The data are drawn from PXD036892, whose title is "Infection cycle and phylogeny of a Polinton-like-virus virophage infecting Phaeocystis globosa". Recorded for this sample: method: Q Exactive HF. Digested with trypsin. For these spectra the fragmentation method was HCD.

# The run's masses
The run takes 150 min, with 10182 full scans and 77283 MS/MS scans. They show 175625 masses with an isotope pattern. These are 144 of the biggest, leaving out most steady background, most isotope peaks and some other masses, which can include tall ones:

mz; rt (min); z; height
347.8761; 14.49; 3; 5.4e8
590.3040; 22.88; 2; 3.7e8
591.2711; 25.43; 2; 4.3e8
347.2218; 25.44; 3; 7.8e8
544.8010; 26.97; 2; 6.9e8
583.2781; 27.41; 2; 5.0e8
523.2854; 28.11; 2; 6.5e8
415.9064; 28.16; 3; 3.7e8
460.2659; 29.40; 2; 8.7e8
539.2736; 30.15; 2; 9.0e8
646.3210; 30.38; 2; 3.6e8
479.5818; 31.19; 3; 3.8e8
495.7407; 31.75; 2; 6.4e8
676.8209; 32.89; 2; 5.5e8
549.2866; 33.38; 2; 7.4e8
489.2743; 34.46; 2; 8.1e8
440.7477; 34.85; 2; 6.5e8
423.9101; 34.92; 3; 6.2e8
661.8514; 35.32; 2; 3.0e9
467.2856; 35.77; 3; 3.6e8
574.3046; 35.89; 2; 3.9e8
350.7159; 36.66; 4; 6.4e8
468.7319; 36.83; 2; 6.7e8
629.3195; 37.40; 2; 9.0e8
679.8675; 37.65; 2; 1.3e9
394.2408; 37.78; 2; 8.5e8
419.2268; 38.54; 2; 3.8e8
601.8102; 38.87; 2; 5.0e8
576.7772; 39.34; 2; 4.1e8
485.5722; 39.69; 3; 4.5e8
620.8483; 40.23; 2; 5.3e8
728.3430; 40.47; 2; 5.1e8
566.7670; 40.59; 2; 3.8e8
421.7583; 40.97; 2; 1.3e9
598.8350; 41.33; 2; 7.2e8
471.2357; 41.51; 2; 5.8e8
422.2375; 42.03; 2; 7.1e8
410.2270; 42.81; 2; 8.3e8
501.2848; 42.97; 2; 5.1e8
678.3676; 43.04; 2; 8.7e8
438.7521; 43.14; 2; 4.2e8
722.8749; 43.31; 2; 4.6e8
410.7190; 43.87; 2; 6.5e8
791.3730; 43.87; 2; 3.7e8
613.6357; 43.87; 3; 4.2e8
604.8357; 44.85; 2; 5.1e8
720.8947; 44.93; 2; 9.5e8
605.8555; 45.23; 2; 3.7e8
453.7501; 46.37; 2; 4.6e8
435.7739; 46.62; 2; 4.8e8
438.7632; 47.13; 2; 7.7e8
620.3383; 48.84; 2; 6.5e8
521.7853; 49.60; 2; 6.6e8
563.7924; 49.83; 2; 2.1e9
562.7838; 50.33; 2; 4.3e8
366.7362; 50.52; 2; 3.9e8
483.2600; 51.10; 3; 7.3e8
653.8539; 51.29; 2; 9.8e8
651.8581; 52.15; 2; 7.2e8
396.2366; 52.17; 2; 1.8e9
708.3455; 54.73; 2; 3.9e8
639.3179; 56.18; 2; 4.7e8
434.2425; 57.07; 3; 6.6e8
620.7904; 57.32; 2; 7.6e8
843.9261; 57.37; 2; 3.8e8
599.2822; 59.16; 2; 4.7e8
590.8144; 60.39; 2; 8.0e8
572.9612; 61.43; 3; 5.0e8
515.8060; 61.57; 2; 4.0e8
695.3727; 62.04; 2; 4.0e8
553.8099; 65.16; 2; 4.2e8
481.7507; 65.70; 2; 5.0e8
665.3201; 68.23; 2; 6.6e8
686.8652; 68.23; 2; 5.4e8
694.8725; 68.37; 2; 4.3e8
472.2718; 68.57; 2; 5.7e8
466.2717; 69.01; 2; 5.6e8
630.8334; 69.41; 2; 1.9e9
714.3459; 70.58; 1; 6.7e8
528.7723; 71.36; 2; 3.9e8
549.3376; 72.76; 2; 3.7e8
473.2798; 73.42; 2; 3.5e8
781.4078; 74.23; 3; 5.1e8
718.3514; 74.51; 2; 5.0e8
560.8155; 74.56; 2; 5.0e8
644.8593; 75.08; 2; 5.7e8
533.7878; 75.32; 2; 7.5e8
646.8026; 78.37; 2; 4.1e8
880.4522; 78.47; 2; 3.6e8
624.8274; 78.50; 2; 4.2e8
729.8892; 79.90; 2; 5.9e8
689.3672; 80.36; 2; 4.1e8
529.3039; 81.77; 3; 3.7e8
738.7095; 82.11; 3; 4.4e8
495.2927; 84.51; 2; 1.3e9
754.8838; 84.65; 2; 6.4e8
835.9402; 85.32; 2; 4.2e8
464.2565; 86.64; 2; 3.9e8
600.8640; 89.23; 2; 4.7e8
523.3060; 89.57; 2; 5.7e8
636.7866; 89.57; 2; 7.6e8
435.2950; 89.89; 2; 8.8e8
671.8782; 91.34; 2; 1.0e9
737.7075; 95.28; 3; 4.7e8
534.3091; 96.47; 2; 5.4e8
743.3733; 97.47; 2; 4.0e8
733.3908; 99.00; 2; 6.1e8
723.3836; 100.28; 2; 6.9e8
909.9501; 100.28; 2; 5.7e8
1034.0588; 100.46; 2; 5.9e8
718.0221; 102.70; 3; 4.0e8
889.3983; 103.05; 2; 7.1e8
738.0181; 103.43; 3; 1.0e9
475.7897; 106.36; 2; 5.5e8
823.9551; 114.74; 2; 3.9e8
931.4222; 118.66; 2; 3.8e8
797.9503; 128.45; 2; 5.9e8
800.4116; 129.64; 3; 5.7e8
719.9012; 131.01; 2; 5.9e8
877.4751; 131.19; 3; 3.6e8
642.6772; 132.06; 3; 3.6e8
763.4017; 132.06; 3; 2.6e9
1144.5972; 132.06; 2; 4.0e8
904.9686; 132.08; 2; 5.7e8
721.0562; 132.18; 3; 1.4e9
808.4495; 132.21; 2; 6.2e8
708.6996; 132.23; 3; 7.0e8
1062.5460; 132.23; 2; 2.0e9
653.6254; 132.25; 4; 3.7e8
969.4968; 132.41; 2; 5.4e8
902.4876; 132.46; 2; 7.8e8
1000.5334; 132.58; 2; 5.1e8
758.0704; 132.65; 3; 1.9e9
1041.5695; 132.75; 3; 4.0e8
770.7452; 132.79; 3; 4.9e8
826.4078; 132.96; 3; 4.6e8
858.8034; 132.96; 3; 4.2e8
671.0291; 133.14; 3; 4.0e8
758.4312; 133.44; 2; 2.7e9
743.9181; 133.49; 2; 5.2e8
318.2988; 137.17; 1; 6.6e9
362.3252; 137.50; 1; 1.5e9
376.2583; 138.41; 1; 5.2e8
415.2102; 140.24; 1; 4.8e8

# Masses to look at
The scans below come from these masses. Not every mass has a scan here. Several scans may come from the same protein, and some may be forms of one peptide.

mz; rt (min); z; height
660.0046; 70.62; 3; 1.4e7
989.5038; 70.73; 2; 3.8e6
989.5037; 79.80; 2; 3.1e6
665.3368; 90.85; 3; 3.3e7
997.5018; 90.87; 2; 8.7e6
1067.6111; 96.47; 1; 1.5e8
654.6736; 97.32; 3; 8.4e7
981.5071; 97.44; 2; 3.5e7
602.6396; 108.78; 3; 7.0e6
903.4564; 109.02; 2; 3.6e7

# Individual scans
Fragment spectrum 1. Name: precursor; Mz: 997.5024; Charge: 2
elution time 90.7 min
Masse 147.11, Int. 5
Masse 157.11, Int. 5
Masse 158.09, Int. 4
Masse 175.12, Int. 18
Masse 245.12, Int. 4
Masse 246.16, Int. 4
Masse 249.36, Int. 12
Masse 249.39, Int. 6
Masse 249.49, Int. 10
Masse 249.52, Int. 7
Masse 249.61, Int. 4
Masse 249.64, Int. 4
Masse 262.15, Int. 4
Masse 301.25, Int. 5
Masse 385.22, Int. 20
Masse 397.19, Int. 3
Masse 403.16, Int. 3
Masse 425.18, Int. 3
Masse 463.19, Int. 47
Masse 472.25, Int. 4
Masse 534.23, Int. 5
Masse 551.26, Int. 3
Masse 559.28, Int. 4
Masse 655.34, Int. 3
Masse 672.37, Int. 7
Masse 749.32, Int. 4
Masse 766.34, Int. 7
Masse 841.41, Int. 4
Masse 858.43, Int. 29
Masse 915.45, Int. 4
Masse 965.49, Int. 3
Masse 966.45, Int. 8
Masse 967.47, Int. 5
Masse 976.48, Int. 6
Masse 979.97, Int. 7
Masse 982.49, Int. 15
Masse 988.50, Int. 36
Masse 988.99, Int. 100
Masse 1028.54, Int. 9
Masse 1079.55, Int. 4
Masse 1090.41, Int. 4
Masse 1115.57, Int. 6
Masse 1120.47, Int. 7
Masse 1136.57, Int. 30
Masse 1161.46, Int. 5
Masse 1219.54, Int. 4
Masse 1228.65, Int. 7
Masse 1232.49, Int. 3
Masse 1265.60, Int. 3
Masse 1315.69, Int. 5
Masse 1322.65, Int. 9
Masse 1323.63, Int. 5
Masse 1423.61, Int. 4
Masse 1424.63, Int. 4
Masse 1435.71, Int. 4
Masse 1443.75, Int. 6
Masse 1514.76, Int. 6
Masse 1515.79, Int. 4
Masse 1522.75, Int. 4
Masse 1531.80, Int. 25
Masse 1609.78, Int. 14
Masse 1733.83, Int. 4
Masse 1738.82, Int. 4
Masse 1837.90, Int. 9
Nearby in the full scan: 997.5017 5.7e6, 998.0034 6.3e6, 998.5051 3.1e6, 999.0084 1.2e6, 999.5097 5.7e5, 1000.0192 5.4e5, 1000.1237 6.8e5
Peak identities: y1 = 175.12, y2 = 262.15, y4 = 551.26, y6 = 766.34, y8 = 966.45, y9 = 1079.55, y10 = 1136.57, y11 = 1265.60, y12 = 1322.65, y13 = 1435.71, y14 = 1522.75, y15 = 1609.78, y16 = 1738.82, y17 = 1837.90, b3 = 385.22, b4 = 472.25, b5 = 559.28, b6 = 672.37, b8 = 858.43, b9 = 915.45, b10 = 1028.54, b11 = 1115.57, b12 = 1228.65, b13 = 1315.69, b14 = 1443.75, y1-H2O = 157.11, y1-NH3 = 158.09, y2-NH3 = 245.12, y3-NH3 = 463.19, y4-NH3 = 534.23, y6-NH3 = 749.32, b6-NH3 = 655.34, b8-NH3 = 841.41, p-H2O^2 = 988.50, p-NH3^2 = 988.99
Leading candidate: RVESSLGEGLSLSQAW(diox)SR
Probability correct: 90%
Alternatives: nothing close
Source protein: Photosystem II CP47 reaction center protein (psbB, G9FIA1, Phaeocystis antarctica)

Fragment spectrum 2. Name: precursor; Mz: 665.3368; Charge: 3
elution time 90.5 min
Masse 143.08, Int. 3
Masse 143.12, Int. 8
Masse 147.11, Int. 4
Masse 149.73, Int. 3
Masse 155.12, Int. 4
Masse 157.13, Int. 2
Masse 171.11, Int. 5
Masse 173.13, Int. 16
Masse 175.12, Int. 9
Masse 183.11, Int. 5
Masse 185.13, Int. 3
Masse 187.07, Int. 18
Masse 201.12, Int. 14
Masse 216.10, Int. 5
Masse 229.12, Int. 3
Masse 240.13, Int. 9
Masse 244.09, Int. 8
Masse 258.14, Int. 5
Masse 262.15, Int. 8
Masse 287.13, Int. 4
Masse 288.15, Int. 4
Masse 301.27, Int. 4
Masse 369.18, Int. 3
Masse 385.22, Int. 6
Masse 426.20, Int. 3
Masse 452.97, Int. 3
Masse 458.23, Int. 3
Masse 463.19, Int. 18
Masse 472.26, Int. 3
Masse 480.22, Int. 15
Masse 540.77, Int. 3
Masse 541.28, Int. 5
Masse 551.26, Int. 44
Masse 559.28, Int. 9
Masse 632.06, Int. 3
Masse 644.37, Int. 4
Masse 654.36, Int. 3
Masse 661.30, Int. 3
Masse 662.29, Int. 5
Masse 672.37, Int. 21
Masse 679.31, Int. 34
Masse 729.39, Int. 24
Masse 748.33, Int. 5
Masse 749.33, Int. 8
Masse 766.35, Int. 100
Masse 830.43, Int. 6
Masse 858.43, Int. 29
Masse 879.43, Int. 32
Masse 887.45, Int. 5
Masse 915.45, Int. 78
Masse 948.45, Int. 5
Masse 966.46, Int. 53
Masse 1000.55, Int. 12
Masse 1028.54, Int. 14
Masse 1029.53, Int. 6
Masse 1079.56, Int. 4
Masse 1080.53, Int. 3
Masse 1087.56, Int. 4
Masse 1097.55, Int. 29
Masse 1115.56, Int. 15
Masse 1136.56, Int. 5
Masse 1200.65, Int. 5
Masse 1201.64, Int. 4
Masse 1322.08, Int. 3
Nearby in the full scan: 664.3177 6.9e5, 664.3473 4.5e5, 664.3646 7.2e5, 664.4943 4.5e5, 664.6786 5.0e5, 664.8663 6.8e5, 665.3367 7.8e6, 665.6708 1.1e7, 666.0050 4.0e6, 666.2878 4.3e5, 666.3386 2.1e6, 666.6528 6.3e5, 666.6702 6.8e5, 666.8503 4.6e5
Same neutral mass as scan 1, in a different charge state and at about the same time. Recurring here: that scan's b10, b11, y1, y2, y4, y6, y8 and y10.
Peak identities: y1 = 175.12, y2 = 262.15, y3 = 480.22, y4 = 551.26, y5 = 679.31, y6 = 766.35, y7 = 879.43, y8 = 966.46, y10 = 1136.56, b3 = 385.22, b5 = 559.28, b6 = 672.37, b7 = 729.39, b8 = 858.43, b9 = 915.45, b9^2 = 458.23, b10 = 1028.54, b11 = 1115.56, y3-NH3 = 463.19, y5-H2O = 661.30, y5-NH3 = 662.29, y6-H2O = 748.33, y8-H2O = 948.45, b5-H2O = 541.28, b6-H2O = 654.36, b11-H2O = 1097.55, a6 = 644.37, a8 = 830.43, a10 = 1000.55, int(LG-CO) = 143.12, int(LG) = 171.11, int(SL-CO) = 173.13, int(SL-H2O) = 183.11, int(GE) = 187.07, int(SL) = 201.12, int(SQ) = 216.10, int(VE) = 229.12, int(SLG-H2O) = 240.13, int(GEG) = 244.09, int(SLG) = 258.14, int(SQA) = 287.13, int(SSL) = 288.15
Leading candidate: RVESSLGEGLSLSQAW(diox)SR
Probability correct: 90%
Alternatives: nothing close
Source protein: Photosystem II CP47 reaction center protein (psbB, G9FIA1, Phaeocystis antarctica)

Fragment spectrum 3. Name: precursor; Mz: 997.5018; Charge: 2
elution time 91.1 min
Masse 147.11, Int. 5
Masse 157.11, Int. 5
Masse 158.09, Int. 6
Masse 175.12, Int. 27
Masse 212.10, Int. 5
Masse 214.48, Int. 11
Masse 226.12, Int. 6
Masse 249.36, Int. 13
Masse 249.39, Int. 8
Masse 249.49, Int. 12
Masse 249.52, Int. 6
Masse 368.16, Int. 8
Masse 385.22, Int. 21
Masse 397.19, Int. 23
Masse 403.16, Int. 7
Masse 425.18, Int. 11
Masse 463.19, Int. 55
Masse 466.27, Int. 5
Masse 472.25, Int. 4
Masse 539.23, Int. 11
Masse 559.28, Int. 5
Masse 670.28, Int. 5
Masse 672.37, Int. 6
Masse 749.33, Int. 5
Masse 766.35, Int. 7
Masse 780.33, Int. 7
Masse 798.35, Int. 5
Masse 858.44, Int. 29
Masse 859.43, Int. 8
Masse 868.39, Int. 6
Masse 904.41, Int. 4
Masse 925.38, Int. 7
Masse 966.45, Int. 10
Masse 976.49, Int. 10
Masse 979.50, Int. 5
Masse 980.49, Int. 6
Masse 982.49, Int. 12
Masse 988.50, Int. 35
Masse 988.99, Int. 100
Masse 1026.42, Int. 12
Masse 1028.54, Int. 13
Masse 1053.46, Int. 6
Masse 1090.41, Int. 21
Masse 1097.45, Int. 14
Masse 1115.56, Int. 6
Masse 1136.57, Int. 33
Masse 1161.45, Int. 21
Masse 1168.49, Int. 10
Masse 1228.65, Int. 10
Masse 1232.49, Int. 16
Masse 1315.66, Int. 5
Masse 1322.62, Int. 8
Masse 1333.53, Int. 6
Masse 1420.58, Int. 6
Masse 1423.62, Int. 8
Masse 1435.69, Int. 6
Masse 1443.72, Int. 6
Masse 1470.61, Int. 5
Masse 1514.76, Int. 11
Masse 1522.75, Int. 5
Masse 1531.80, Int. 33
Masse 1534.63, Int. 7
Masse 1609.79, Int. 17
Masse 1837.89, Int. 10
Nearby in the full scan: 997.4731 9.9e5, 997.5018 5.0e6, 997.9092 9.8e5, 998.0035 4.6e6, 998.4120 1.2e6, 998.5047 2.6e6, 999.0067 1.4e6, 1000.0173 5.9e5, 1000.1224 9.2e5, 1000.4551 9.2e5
The same neutral mass as scan 2, in a different charge state. The peaks in common include that scan's b6, b8, b10, b11, y1, y6, y8 and y10.
Peak identities: y1 = 175.12, y6 = 766.35, y8 = 966.45, y10 = 1136.57, y12 = 1322.62, y13 = 1435.69, y14 = 1522.75, y15 = 1609.79, y17 = 1837.89, b3 = 385.22, b4 = 472.25, b5 = 559.28, b6 = 672.37, b8 = 858.44, b10 = 1028.54, b11 = 1115.56, b12 = 1228.65, b13 = 1315.66, b14 = 1443.72, b15 = 1514.76, y1-H2O = 157.11, y1-NH3 = 158.09, y3-NH3 = 463.19, y6-NH3 = 749.33, p-H2O^2 = 988.50, p-NH3^2 = 988.99
Leading candidate: RVESSLGEGLSLSQAW(diox)SR
Probability correct: 90%
Alternatives: nothing close
Source protein: Photosystem II CP47 reaction center protein (psbB, G9FIA1, Phaeocystis antarctica)

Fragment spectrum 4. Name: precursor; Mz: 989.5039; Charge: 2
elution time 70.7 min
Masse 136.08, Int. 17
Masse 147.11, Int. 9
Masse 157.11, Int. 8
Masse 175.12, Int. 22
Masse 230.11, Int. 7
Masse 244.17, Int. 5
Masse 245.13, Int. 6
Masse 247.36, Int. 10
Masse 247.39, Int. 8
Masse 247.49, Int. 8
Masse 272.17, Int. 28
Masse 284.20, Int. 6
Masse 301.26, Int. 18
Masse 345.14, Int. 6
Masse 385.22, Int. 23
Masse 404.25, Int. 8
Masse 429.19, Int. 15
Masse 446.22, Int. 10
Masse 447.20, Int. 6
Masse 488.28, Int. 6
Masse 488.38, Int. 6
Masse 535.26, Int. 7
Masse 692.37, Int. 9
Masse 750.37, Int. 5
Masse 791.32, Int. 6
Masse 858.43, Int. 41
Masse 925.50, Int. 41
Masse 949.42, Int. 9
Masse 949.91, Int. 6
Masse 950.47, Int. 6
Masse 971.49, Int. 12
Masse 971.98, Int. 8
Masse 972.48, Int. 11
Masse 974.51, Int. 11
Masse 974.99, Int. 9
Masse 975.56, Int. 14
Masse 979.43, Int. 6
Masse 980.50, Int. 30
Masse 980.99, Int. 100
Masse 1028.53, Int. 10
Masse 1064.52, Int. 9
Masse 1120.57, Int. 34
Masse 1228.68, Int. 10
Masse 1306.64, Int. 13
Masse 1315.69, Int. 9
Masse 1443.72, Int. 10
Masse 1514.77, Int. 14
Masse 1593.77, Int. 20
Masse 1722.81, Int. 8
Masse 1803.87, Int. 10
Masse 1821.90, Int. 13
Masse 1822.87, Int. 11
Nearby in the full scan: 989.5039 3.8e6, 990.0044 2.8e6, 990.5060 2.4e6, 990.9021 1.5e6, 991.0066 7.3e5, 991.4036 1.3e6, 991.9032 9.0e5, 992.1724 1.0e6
Compared with scan 2, this peptide measures about 16.00 Da lighter. Shared peaks include that scan's b3, b8, b10 and y1. Shifted by that mass: that scan's y4 to 535.26, y8 to 950.47, y10 to 1120.57.
Peak identities: y1 = 175.12, y4 = 535.26, y8 = 950.47, y10 = 1120.57, y12 = 1306.64, y15 = 1593.77, y16 = 1722.81, y17 = 1821.90, b3 = 385.22, b8 = 858.43, b10 = 1028.53, b13 = 1315.69, b14 = 1443.72, b15 = 1514.77, b17 = 1803.87, y1-H2O = 157.11, y2-NH3 = 245.13, y3-H2O = 446.22, y3-NH3 = 447.20, p-H2O^2 = 980.50, p-NH3^2 = 980.99
Leading candidate: RVESSLGEGLSLSQAW(ox)SR
Probability correct: 75%
Alternatives: none of these (25%)
Source protein: Photosystem II CP47 reaction center protein (psbB, G9FIA1, Phaeocystis antarctica), if the peptide is right

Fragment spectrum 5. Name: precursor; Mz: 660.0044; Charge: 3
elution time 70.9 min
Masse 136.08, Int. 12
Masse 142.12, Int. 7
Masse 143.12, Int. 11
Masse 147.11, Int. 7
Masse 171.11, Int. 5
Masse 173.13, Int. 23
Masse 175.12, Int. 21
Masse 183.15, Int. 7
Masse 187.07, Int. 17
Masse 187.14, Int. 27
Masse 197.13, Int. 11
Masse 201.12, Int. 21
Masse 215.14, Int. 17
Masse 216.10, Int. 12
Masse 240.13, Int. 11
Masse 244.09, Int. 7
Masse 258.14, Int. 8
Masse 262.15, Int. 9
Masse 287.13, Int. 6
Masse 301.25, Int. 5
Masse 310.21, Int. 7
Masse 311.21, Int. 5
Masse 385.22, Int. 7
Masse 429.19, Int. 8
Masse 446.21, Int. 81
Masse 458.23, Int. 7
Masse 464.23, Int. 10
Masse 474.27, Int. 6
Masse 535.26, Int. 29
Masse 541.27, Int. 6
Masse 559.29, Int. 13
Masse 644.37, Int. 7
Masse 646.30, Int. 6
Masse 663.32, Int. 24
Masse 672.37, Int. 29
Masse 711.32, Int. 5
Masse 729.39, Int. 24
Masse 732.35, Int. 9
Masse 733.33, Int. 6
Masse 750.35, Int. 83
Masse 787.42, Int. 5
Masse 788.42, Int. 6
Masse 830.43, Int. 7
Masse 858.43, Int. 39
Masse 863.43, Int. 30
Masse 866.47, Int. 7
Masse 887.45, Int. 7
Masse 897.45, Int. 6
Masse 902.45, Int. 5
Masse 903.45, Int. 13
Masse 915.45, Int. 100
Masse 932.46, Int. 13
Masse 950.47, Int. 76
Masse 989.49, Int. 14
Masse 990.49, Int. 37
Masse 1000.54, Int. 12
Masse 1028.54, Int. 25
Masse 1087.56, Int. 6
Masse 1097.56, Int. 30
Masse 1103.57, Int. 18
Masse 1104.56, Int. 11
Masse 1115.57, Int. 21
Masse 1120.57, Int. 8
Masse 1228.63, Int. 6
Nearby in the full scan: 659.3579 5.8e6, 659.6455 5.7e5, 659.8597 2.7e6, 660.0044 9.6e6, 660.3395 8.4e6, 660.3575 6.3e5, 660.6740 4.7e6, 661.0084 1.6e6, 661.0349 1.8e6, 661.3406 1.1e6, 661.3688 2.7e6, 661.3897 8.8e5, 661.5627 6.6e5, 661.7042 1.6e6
Compared with scan 2, the neutral mass is about 16.00 Da lighter. Shared peaks include scan 2's b7, b8, b9, b9^2, b10, b11, y1 and y2. Moved by the same mass: scan 2's y3 to 464.23, y4 to 535.26, y5 to 663.32, y6 to 750.35, y7 to 863.43.
Peak identities: y1 = 175.12, y2 = 262.15, y3 = 464.23, y4 = 535.26, y5 = 663.32, y6 = 750.35, y7 = 863.43, y8 = 950.47, y10 = 1120.57, b3 = 385.22, b5 = 559.29, b6 = 672.37, b7 = 729.39, b8 = 858.43, b9 = 915.45, b9^2 = 458.23, b10 = 1028.54, b11 = 1115.57, b17^2 = 902.45, y3-H2O = 446.21, y6-H2O = 732.35, y6-NH3 = 733.33, y8-H2O = 932.46, b5-H2O = 541.27, b9-H2O = 897.45, b11-H2O = 1097.56, a6 = 644.37, a10 = 1000.54, int(LG-CO) = 143.12, int(LG) = 171.11, int(SL-CO) = 173.13, int(GE) = 187.07, int(SL) = 201.12, int(SQ) = 216.10, int(SLG-H2O) = 240.13, int(GEG) = 244.09, int(SLG) = 258.14, int(SQA) = 287.13
Leading candidate: RVESSLGEGLSLSQAW(ox)SR
Probability correct: 90%
Alternatives: nothing close
Source protein: Photosystem II CP47 reaction center protein (psbB, G9FIA1, Phaeocystis antarctica)

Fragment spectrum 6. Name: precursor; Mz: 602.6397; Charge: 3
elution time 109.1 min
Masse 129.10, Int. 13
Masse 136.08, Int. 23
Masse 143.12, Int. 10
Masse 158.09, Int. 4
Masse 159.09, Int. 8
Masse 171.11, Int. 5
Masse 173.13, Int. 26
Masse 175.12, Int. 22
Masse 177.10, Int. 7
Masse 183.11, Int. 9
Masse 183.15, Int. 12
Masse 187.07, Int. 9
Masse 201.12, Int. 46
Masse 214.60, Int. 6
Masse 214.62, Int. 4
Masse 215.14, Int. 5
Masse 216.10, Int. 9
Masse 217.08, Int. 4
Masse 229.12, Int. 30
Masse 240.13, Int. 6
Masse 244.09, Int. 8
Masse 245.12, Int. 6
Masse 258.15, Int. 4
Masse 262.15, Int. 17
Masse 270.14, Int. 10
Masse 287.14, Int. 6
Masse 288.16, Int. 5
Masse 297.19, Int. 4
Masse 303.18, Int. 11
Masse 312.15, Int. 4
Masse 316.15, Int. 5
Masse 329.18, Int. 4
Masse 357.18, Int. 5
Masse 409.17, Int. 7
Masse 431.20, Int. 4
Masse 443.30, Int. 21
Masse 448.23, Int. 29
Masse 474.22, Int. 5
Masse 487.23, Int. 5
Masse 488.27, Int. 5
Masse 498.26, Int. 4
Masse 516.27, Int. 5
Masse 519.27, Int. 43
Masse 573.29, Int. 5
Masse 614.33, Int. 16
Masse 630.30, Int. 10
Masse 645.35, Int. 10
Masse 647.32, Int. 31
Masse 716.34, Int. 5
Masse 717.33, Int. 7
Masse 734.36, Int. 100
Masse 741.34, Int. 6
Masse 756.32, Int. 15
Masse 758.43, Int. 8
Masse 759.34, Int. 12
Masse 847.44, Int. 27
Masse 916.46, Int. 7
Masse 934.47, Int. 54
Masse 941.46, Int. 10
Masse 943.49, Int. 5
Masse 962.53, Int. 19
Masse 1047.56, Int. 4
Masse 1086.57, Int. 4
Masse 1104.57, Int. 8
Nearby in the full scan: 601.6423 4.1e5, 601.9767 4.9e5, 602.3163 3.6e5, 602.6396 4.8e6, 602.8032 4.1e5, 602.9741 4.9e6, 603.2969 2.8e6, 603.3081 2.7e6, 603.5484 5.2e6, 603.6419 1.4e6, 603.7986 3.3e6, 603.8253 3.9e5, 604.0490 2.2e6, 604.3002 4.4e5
Peak identities: y1 = 175.12, y2 = 262.15, y3 = 448.23, y4 = 519.27, y5 = 647.32, y6 = 734.36, y7 = 847.44, y8 = 934.47, y9 = 1047.56, y10 = 1104.57, b2 = 229.12, b3 = 316.15, b5 = 516.27, b6 = 573.29, b8 = 759.34, y1-NH3 = 158.09, y2-NH3 = 245.12, y3-NH3 = 431.20, y5-NH3 = 630.30, y6-NH3 = 717.33, y8-H2O = 916.46, y10-H2O = 1086.57, b5-H2O = 498.26, b8-H2O = 741.34, b10-H2O = 941.46, a2 = 201.12, a3 = 288.16, int(LG-CO) = 143.12, int(LG) = 171.11, int(GE) = 187.07, int(SQ) = 216.10, int(ES) = 217.08, int(SLG-H2O) = 240.13, int(GEG) = 244.09, int(SLG) = 258.15, int(SQA) = 287.14, int(LSQ) = 329.18, int(LGEG) = 357.18, imm. W = 159.09
Leading candidate: VESSLGEGLSLSQAWSR
Probability correct: 99%
Alternatives: nothing close
Source protein: Photosystem II CP47 reaction center protein (psbB, G9FIA1, Phaeocystis antarctica)

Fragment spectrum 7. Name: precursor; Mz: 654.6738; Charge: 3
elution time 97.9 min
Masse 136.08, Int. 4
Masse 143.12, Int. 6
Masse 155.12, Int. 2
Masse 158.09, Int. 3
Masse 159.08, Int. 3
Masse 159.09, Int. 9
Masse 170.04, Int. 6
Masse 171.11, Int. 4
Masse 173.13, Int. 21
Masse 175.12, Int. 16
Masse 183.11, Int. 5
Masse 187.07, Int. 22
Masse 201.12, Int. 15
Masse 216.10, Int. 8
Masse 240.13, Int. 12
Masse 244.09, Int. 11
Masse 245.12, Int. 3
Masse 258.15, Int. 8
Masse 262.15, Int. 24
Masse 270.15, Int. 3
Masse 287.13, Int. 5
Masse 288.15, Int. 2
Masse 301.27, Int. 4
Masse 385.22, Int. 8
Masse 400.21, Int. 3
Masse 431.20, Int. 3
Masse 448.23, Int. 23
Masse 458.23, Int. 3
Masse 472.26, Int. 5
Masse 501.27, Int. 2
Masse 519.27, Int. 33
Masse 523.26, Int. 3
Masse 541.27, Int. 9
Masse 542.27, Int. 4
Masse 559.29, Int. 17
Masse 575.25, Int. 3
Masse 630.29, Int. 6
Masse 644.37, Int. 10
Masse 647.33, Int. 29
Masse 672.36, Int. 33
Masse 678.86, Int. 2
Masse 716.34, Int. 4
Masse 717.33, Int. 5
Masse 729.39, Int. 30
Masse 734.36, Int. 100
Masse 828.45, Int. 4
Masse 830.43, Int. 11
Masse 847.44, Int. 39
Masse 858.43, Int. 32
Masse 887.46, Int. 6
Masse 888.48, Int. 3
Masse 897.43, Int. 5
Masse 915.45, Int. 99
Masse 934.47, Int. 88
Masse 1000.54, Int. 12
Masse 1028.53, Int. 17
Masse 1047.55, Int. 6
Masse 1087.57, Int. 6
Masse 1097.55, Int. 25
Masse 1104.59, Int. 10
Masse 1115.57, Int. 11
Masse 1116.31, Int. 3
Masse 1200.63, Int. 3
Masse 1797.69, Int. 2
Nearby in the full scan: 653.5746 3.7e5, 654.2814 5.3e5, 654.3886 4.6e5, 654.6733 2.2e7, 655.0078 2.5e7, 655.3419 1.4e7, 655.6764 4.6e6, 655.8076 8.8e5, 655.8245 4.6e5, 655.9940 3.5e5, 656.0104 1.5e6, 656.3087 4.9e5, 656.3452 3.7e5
Against scan 5, the neutral mass is about 15.99 Da lighter. The peaks in common include scan 5's b7, b8, b9, b9^2, b10, b11, y1 and y2. Moved by the same mass: that scan's y3 to 448.23, y4 to 519.27, y5 to 647.33, y6 to 734.36, y7 to 847.44.
Peak identities: y1 = 175.12, y2 = 262.15, y3 = 448.23, y4 = 519.27, y5 = 647.33, y6 = 734.36, y7 = 847.44, y8 = 934.47, y9 = 1047.55, y10 = 1104.59, b3 = 385.22, b4 = 472.26, b5 = 559.29, b6 = 672.36, b7 = 729.39, b8 = 858.43, b9 = 915.45, b9^2 = 458.23, b10 = 1028.53, b11 = 1115.57, y1-NH3 = 158.09, y2-NH3 = 245.12, y3-NH3 = 431.20, y5-NH3 = 630.29, y6-H2O = 716.34, y6-NH3 = 717.33, b5-H2O = 541.27, b9-H2O = 897.43, b11-H2O = 1097.55, a6 = 644.37, a8 = 830.43, a9 = 887.46, a10 = 1000.54, a11 = 1087.57, int(LG-CO) = 143.12, int(GE-CO) = 159.08, int(LG) = 171.11, int(SL-CO) = 173.13, int(SL-H2O) = 183.11, int(GE) = 187.07, int(SL) = 201.12, int(SQ) = 216.10, int(SLG-H2O) = 240.13, int(GEG) = 244.09, int(SLG) = 258.15, int(SSL-H2O) = 270.15, int(SQA) = 287.13, int(SSL) = 288.15, imm. W = 159.09
Leading candidate: RVESSLGEGLSLSQAWSR
Probability correct: 99%
Alternatives: nothing close
Source protein: Photosystem II CP47 reaction center protein (psbB, G9FIA1, Phaeocystis antarctica)

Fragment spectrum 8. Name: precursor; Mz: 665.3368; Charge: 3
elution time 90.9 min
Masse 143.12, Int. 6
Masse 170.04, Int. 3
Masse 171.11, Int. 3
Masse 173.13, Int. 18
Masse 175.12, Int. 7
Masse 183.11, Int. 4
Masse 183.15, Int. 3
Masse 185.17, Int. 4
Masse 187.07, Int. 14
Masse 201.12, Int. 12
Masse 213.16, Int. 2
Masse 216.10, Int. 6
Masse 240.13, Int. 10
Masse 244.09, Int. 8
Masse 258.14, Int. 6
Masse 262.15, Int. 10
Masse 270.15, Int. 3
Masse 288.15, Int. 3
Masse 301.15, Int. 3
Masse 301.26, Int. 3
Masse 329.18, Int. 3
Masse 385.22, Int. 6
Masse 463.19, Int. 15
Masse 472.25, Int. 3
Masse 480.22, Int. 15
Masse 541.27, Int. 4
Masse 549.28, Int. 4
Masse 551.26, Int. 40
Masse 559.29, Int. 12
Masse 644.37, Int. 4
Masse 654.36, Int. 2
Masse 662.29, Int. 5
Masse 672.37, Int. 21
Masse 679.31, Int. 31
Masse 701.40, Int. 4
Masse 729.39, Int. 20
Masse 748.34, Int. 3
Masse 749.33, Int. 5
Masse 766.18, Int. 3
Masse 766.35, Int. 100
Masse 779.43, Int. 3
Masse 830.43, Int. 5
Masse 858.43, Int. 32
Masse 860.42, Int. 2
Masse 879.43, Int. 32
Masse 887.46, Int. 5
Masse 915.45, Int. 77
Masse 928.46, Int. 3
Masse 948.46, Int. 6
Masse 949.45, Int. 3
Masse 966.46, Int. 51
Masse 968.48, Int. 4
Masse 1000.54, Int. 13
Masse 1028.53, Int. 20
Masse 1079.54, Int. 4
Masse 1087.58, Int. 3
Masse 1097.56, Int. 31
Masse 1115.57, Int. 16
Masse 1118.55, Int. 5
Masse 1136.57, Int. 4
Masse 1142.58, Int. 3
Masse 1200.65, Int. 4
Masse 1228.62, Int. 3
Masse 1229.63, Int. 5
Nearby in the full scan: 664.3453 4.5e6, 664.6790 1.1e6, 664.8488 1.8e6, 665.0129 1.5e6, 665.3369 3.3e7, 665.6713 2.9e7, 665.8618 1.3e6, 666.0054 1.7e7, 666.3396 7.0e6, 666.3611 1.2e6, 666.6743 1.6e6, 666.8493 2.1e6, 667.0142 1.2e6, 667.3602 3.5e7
The same precursor as scan 2 and at about the same time. Shared peaks include scan 2's y2, y3, y4, y5, y6, y7, y8 and y10.
Peak identities: y1 = 175.12, y2 = 262.15, y3 = 480.22, y4 = 551.26, y5 = 679.31, y6 = 766.35, y7 = 879.43, y8 = 966.46, y9 = 1079.54, y10 = 1136.57, b3 = 385.22, b4 = 472.25, b5 = 559.29, b6 = 672.37, b7 = 729.39, b8 = 858.43, b9 = 915.45, b10 = 1028.53, b11 = 1115.57, y3-NH3 = 463.19, y5-NH3 = 662.29, y6-H2O = 748.34, y6-NH3 = 749.33, y8-H2O = 948.46, b5-H2O = 541.27, b6-H2O = 654.36, b11-H2O = 1097.56, b11-H2O^2 = 549.28, a6 = 644.37, a7 = 701.40, a8 = 830.43, a9 = 887.46, a10 = 1000.54, a11 = 1087.58, int(LG-CO) = 143.12, int(LG) = 171.11, int(SL-CO) = 173.13, int(SL-H2O) = 183.11, int(GE) = 187.07, int(SL) = 201.12, int(SQ) = 216.10, int(SLG-H2O) = 240.13, int(GEG) = 244.09, int(SLG) = 258.14, int(SSL-H2O) = 270.15, int(SSL) = 288.15
Leading candidate: RVESSLGEGLSLSQAW(diox)SR
Probability correct: 90%
Alternatives: nothing close
Source protein: Photosystem II CP47 reaction center protein (psbB, G9FIA1, Phaeocystis antarctica)

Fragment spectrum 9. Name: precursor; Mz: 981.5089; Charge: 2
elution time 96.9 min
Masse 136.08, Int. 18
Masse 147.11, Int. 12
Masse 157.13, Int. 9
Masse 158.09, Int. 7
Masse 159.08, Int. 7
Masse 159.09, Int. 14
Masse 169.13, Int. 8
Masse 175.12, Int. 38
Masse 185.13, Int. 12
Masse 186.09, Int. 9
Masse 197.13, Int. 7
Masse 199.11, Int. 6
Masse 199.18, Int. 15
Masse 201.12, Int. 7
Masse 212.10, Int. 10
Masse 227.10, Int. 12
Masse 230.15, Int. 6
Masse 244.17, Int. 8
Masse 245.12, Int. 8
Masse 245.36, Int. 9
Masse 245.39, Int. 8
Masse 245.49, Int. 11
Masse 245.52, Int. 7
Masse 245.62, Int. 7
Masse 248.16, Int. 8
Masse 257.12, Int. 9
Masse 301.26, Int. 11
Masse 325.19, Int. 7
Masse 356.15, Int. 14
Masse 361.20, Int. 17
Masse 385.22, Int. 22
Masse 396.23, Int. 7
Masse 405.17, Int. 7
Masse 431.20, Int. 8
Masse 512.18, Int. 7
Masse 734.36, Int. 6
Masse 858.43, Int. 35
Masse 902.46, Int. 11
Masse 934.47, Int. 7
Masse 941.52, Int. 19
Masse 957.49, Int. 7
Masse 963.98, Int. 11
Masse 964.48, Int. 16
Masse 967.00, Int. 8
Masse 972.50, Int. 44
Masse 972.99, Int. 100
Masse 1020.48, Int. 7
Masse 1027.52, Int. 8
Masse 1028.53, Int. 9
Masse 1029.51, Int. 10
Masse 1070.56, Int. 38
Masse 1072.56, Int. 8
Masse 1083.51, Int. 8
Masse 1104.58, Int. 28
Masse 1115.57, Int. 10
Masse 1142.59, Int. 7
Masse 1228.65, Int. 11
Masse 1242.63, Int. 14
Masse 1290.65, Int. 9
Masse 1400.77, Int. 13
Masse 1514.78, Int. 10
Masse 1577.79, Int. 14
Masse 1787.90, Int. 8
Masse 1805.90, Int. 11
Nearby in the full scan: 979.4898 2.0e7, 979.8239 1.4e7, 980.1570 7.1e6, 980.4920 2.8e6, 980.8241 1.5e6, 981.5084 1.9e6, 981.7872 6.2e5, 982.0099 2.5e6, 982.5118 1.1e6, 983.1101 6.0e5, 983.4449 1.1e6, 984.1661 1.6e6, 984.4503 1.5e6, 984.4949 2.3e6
The same neutral mass as scan 7, at another charge. Recurring here: that scan's b3, b8, b10, b11, y1, y6, y8 and y10.
Peak identities: y1 = 175.12, y6 = 734.36, y8 = 934.47, y10 = 1104.58, y12 = 1290.65, y15 = 1577.79, y17 = 1805.90, b3 = 385.22, b8 = 858.43, b10 = 1028.53, b11 = 1115.57, b12 = 1228.65, b15 = 1514.78, b17 = 1787.90, y1-NH3 = 158.09, y2-NH3 = 245.12, y3-NH3 = 431.20, p-H2O^2 = 972.50, p-NH3^2 = 972.99, int(SL) = 201.12, imm. W = 159.09
Leading candidate: RVESSLGEGLSLSQAWSR
Probability correct: 99%
Alternatives: nothing close
Source protein: Photosystem II CP47 reaction center protein (psbB, G9FIA1, Phaeocystis antarctica)

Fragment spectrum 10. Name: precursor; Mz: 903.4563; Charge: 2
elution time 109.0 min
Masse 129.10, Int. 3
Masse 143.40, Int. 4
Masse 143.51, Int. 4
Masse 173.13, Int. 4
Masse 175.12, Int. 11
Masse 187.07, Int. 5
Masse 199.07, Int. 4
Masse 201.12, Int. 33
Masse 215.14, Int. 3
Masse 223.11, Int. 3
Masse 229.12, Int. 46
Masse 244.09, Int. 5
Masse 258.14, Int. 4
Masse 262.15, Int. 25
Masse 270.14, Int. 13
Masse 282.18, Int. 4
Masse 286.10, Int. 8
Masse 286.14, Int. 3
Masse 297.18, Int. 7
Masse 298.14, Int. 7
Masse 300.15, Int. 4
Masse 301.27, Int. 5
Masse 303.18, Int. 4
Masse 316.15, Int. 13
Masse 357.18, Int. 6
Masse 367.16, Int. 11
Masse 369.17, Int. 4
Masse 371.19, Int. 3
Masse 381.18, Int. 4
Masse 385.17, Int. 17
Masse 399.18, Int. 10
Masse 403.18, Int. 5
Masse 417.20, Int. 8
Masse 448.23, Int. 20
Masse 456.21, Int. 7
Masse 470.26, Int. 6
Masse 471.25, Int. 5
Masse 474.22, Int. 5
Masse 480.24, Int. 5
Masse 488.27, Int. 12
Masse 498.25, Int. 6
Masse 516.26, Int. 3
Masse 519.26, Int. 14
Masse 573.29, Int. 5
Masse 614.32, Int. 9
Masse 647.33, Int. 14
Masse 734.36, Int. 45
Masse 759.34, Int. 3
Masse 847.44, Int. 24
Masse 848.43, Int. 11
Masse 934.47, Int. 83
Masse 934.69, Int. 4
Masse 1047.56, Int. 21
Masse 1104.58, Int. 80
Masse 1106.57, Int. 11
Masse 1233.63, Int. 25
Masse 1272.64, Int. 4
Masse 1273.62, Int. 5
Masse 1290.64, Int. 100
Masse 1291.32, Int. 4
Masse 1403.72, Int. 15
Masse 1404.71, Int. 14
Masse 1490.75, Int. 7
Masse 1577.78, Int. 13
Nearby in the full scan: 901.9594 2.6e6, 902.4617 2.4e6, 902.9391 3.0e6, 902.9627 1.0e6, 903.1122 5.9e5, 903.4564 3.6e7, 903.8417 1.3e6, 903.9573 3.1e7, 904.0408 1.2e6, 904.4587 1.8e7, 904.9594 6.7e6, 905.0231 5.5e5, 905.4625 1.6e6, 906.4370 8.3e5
Same neutral mass as scan 6, at another charge and at about the same time. Shared peaks include that scan's y3, y4, y5, y6, y7, y8, y9 and y10.
Peak identities: y1 = 175.12, y2 = 262.15, y3 = 448.23, y4 = 519.26, y5 = 647.33, y6 = 734.36, y7 = 847.44, y8 = 934.47, y9 = 1047.56, y10 = 1104.58, y11 = 1233.63, y12 = 1290.64, y13 = 1403.72, y14 = 1490.75, y15 = 1577.78, b2 = 229.12, b3 = 316.15, b4 = 403.18, b5 = 516.26, b6 = 573.29, b8 = 759.34, y12-H2O = 1272.64, y12-NH3 = 1273.62, b3-H2O = 298.14, b4-H2O = 385.17, b5-H2O = 498.25, a2 = 201.12, a5 = 488.27, int(GE) = 187.07, int(GEG) = 244.09, int(SLG) = 258.14, int(LGE) = 300.15, int(LGEG) = 357.18, int(ESSL) = 417.20
Leading candidate: VESSLGEGLSLSQAWSR
Probability correct: 99%
Alternatives: nothing close
Source protein: Photosystem II CP47 reaction center protein (psbB, G9FIA1, Phaeocystis antarctica)

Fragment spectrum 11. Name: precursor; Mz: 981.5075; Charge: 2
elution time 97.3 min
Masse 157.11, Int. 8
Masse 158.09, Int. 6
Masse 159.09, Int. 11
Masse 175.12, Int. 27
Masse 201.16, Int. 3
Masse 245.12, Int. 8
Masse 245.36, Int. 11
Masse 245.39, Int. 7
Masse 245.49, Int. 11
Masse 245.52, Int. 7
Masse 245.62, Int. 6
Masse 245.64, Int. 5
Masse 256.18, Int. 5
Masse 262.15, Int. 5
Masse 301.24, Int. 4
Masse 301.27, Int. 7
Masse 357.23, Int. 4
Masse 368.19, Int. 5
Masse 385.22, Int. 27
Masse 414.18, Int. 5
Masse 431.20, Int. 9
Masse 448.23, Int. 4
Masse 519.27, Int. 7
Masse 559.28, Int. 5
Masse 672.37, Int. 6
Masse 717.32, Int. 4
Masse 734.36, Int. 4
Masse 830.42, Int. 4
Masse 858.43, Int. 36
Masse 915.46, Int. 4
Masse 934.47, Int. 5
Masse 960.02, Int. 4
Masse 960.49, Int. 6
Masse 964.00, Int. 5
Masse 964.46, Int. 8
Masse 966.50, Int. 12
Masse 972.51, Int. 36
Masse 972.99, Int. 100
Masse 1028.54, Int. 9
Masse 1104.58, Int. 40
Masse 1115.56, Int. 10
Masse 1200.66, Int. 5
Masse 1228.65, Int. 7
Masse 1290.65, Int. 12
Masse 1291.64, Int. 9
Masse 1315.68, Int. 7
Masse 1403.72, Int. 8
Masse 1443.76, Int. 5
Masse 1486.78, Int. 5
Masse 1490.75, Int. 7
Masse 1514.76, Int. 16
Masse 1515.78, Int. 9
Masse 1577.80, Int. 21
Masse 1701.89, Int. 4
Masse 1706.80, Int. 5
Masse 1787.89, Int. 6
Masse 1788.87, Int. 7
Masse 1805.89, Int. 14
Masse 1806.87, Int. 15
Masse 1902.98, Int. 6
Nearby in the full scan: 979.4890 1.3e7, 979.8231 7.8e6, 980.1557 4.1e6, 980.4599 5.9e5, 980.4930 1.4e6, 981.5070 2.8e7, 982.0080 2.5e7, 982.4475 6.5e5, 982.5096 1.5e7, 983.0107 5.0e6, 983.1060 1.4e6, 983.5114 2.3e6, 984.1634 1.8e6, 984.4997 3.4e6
The same neutral mass as scan 7, in a different charge state. Recurring here: that scan's b11, y1, y2, y3, y4, y6, y8 and y10.
Peak identities: y1 = 175.12, y2 = 262.15, y3 = 448.23, y4 = 519.27, y6 = 734.36, y8 = 934.47, y10 = 1104.58, y12 = 1290.65, y13 = 1403.72, y14 = 1490.75, y15 = 1577.80, y16 = 1706.80, y17 = 1805.89, b2 = 256.18, b3 = 385.22, b5 = 559.28, b6 = 672.37, b8 = 858.43, b9 = 915.46, b10 = 1028.54, b11 = 1115.56, b12 = 1228.65, b13 = 1315.68, b14 = 1443.76, b15 = 1514.76, b17 = 1787.89, y1-H2O = 157.11, y1-NH3 = 158.09, y2-NH3 = 245.12, y3-NH3 = 431.20, y6-NH3 = 717.32, y7-NH3 = 830.42, y17-NH3 = 1788.87, b3-NH3 = 368.19, a3 = 357.23, a12 = 1200.66, a15 = 1486.78, p-H2O^2 = 972.51, p-NH3^2 = 972.99, imm. W = 159.09
Leading candidate: RVESSLGEGLSLSQAWSR
Probability correct: 99%
Alternatives: nothing close
Source protein: Photosystem II CP47 reaction center protein (psbB, G9FIA1, Phaeocystis antarctica)

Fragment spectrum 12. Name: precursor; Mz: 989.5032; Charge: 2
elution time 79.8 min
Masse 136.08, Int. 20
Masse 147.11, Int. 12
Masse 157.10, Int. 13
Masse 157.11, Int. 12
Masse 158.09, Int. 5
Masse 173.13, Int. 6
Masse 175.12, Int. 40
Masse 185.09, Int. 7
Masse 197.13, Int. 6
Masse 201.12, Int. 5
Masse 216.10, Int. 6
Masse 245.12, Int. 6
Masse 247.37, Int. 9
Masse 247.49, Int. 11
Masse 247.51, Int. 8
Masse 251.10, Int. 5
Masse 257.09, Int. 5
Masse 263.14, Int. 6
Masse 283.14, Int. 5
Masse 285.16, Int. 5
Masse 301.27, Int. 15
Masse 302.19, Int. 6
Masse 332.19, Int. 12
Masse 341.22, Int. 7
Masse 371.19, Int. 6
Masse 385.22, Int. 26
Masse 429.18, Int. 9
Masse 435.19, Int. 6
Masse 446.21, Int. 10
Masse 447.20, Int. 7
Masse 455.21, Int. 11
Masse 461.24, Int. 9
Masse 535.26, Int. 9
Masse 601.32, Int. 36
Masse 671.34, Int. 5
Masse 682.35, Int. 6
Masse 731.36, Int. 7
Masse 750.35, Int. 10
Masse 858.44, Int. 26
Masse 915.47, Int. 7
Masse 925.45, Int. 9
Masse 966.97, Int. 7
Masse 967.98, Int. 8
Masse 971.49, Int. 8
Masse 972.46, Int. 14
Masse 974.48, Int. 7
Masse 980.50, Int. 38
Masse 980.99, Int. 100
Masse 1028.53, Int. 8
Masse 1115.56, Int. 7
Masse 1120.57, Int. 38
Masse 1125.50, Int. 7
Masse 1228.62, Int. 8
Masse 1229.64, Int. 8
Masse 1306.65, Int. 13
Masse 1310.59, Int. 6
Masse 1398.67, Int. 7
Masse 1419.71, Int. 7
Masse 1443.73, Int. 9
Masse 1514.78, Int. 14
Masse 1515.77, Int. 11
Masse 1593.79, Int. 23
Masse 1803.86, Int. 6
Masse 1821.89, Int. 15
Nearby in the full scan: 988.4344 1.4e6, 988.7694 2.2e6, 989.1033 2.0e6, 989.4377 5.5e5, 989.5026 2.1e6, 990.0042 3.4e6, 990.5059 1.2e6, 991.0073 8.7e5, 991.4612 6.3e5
Same neutral mass as scan 5, at another charge, but 9 min later. Shared peaks include that scan's b8, b9, b10, b11, y1, y4, y6 and y10.
Peak identities: y1 = 175.12, y4 = 535.26, y6 = 750.35, y10 = 1120.57, y12 = 1306.65, y13 = 1419.71, y15 = 1593.79, y17 = 1821.89, b3 = 385.22, b8 = 858.44, b9 = 915.47, b10 = 1028.53, b11 = 1115.56, b14 = 1443.73, b15 = 1514.78, b17 = 1803.86, y1-H2O = 157.11, y1-NH3 = 158.09, y2-NH3 = 245.12, y3-H2O = 446.21, y3-NH3 = 447.20, p-H2O^2 = 980.50, p-NH3^2 = 980.99, int(SL-CO) = 173.13, int(SL) = 201.12, int(SQ) = 216.10
Leading candidate: RVESSLGEGLSLSQAW(ox)SR
Probability correct: 75%
Alternatives: none of these (25%)
Source protein: Photosystem II CP47 reaction center protein (psbB, G9FIA1, Phaeocystis antarctica), if the peptide is right

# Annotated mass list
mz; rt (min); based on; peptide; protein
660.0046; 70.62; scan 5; RVESSLGEGLSLSQAW(ox)SR; psbB
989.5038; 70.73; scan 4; RVESSLGEGLSLSQAW(ox)SR (uncertain); psbB, if the peptide is right
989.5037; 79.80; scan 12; RVESSLGEGLSLSQAW(ox)SR (uncertain); psbB, if the peptide is right
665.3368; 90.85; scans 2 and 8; RVESSLGEGLSLSQAW(diox)SR; psbB
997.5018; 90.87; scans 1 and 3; RVESSLGEGLSLSQAW(diox)SR; psbB
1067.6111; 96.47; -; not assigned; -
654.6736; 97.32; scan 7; RVESSLGEGLSLSQAWSR; psbB
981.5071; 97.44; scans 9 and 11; RVESSLGEGLSLSQAWSR; psbB
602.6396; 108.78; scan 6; VESSLGEGLSLSQAWSR; psbB
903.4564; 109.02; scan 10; VESSLGEGLSLSQAWSR; psbB

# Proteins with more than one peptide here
- Scans 1, 2, 3, 5, 6, 7, 8, 9, 10 and 11: 2 peptides of Photosystem II CP47 reaction center protein (psbB, G9FIA1, Phaeocystis antarctica). These scans cover residues 287-304 of its 509 residues. Scans 4 and 12 may belong here too.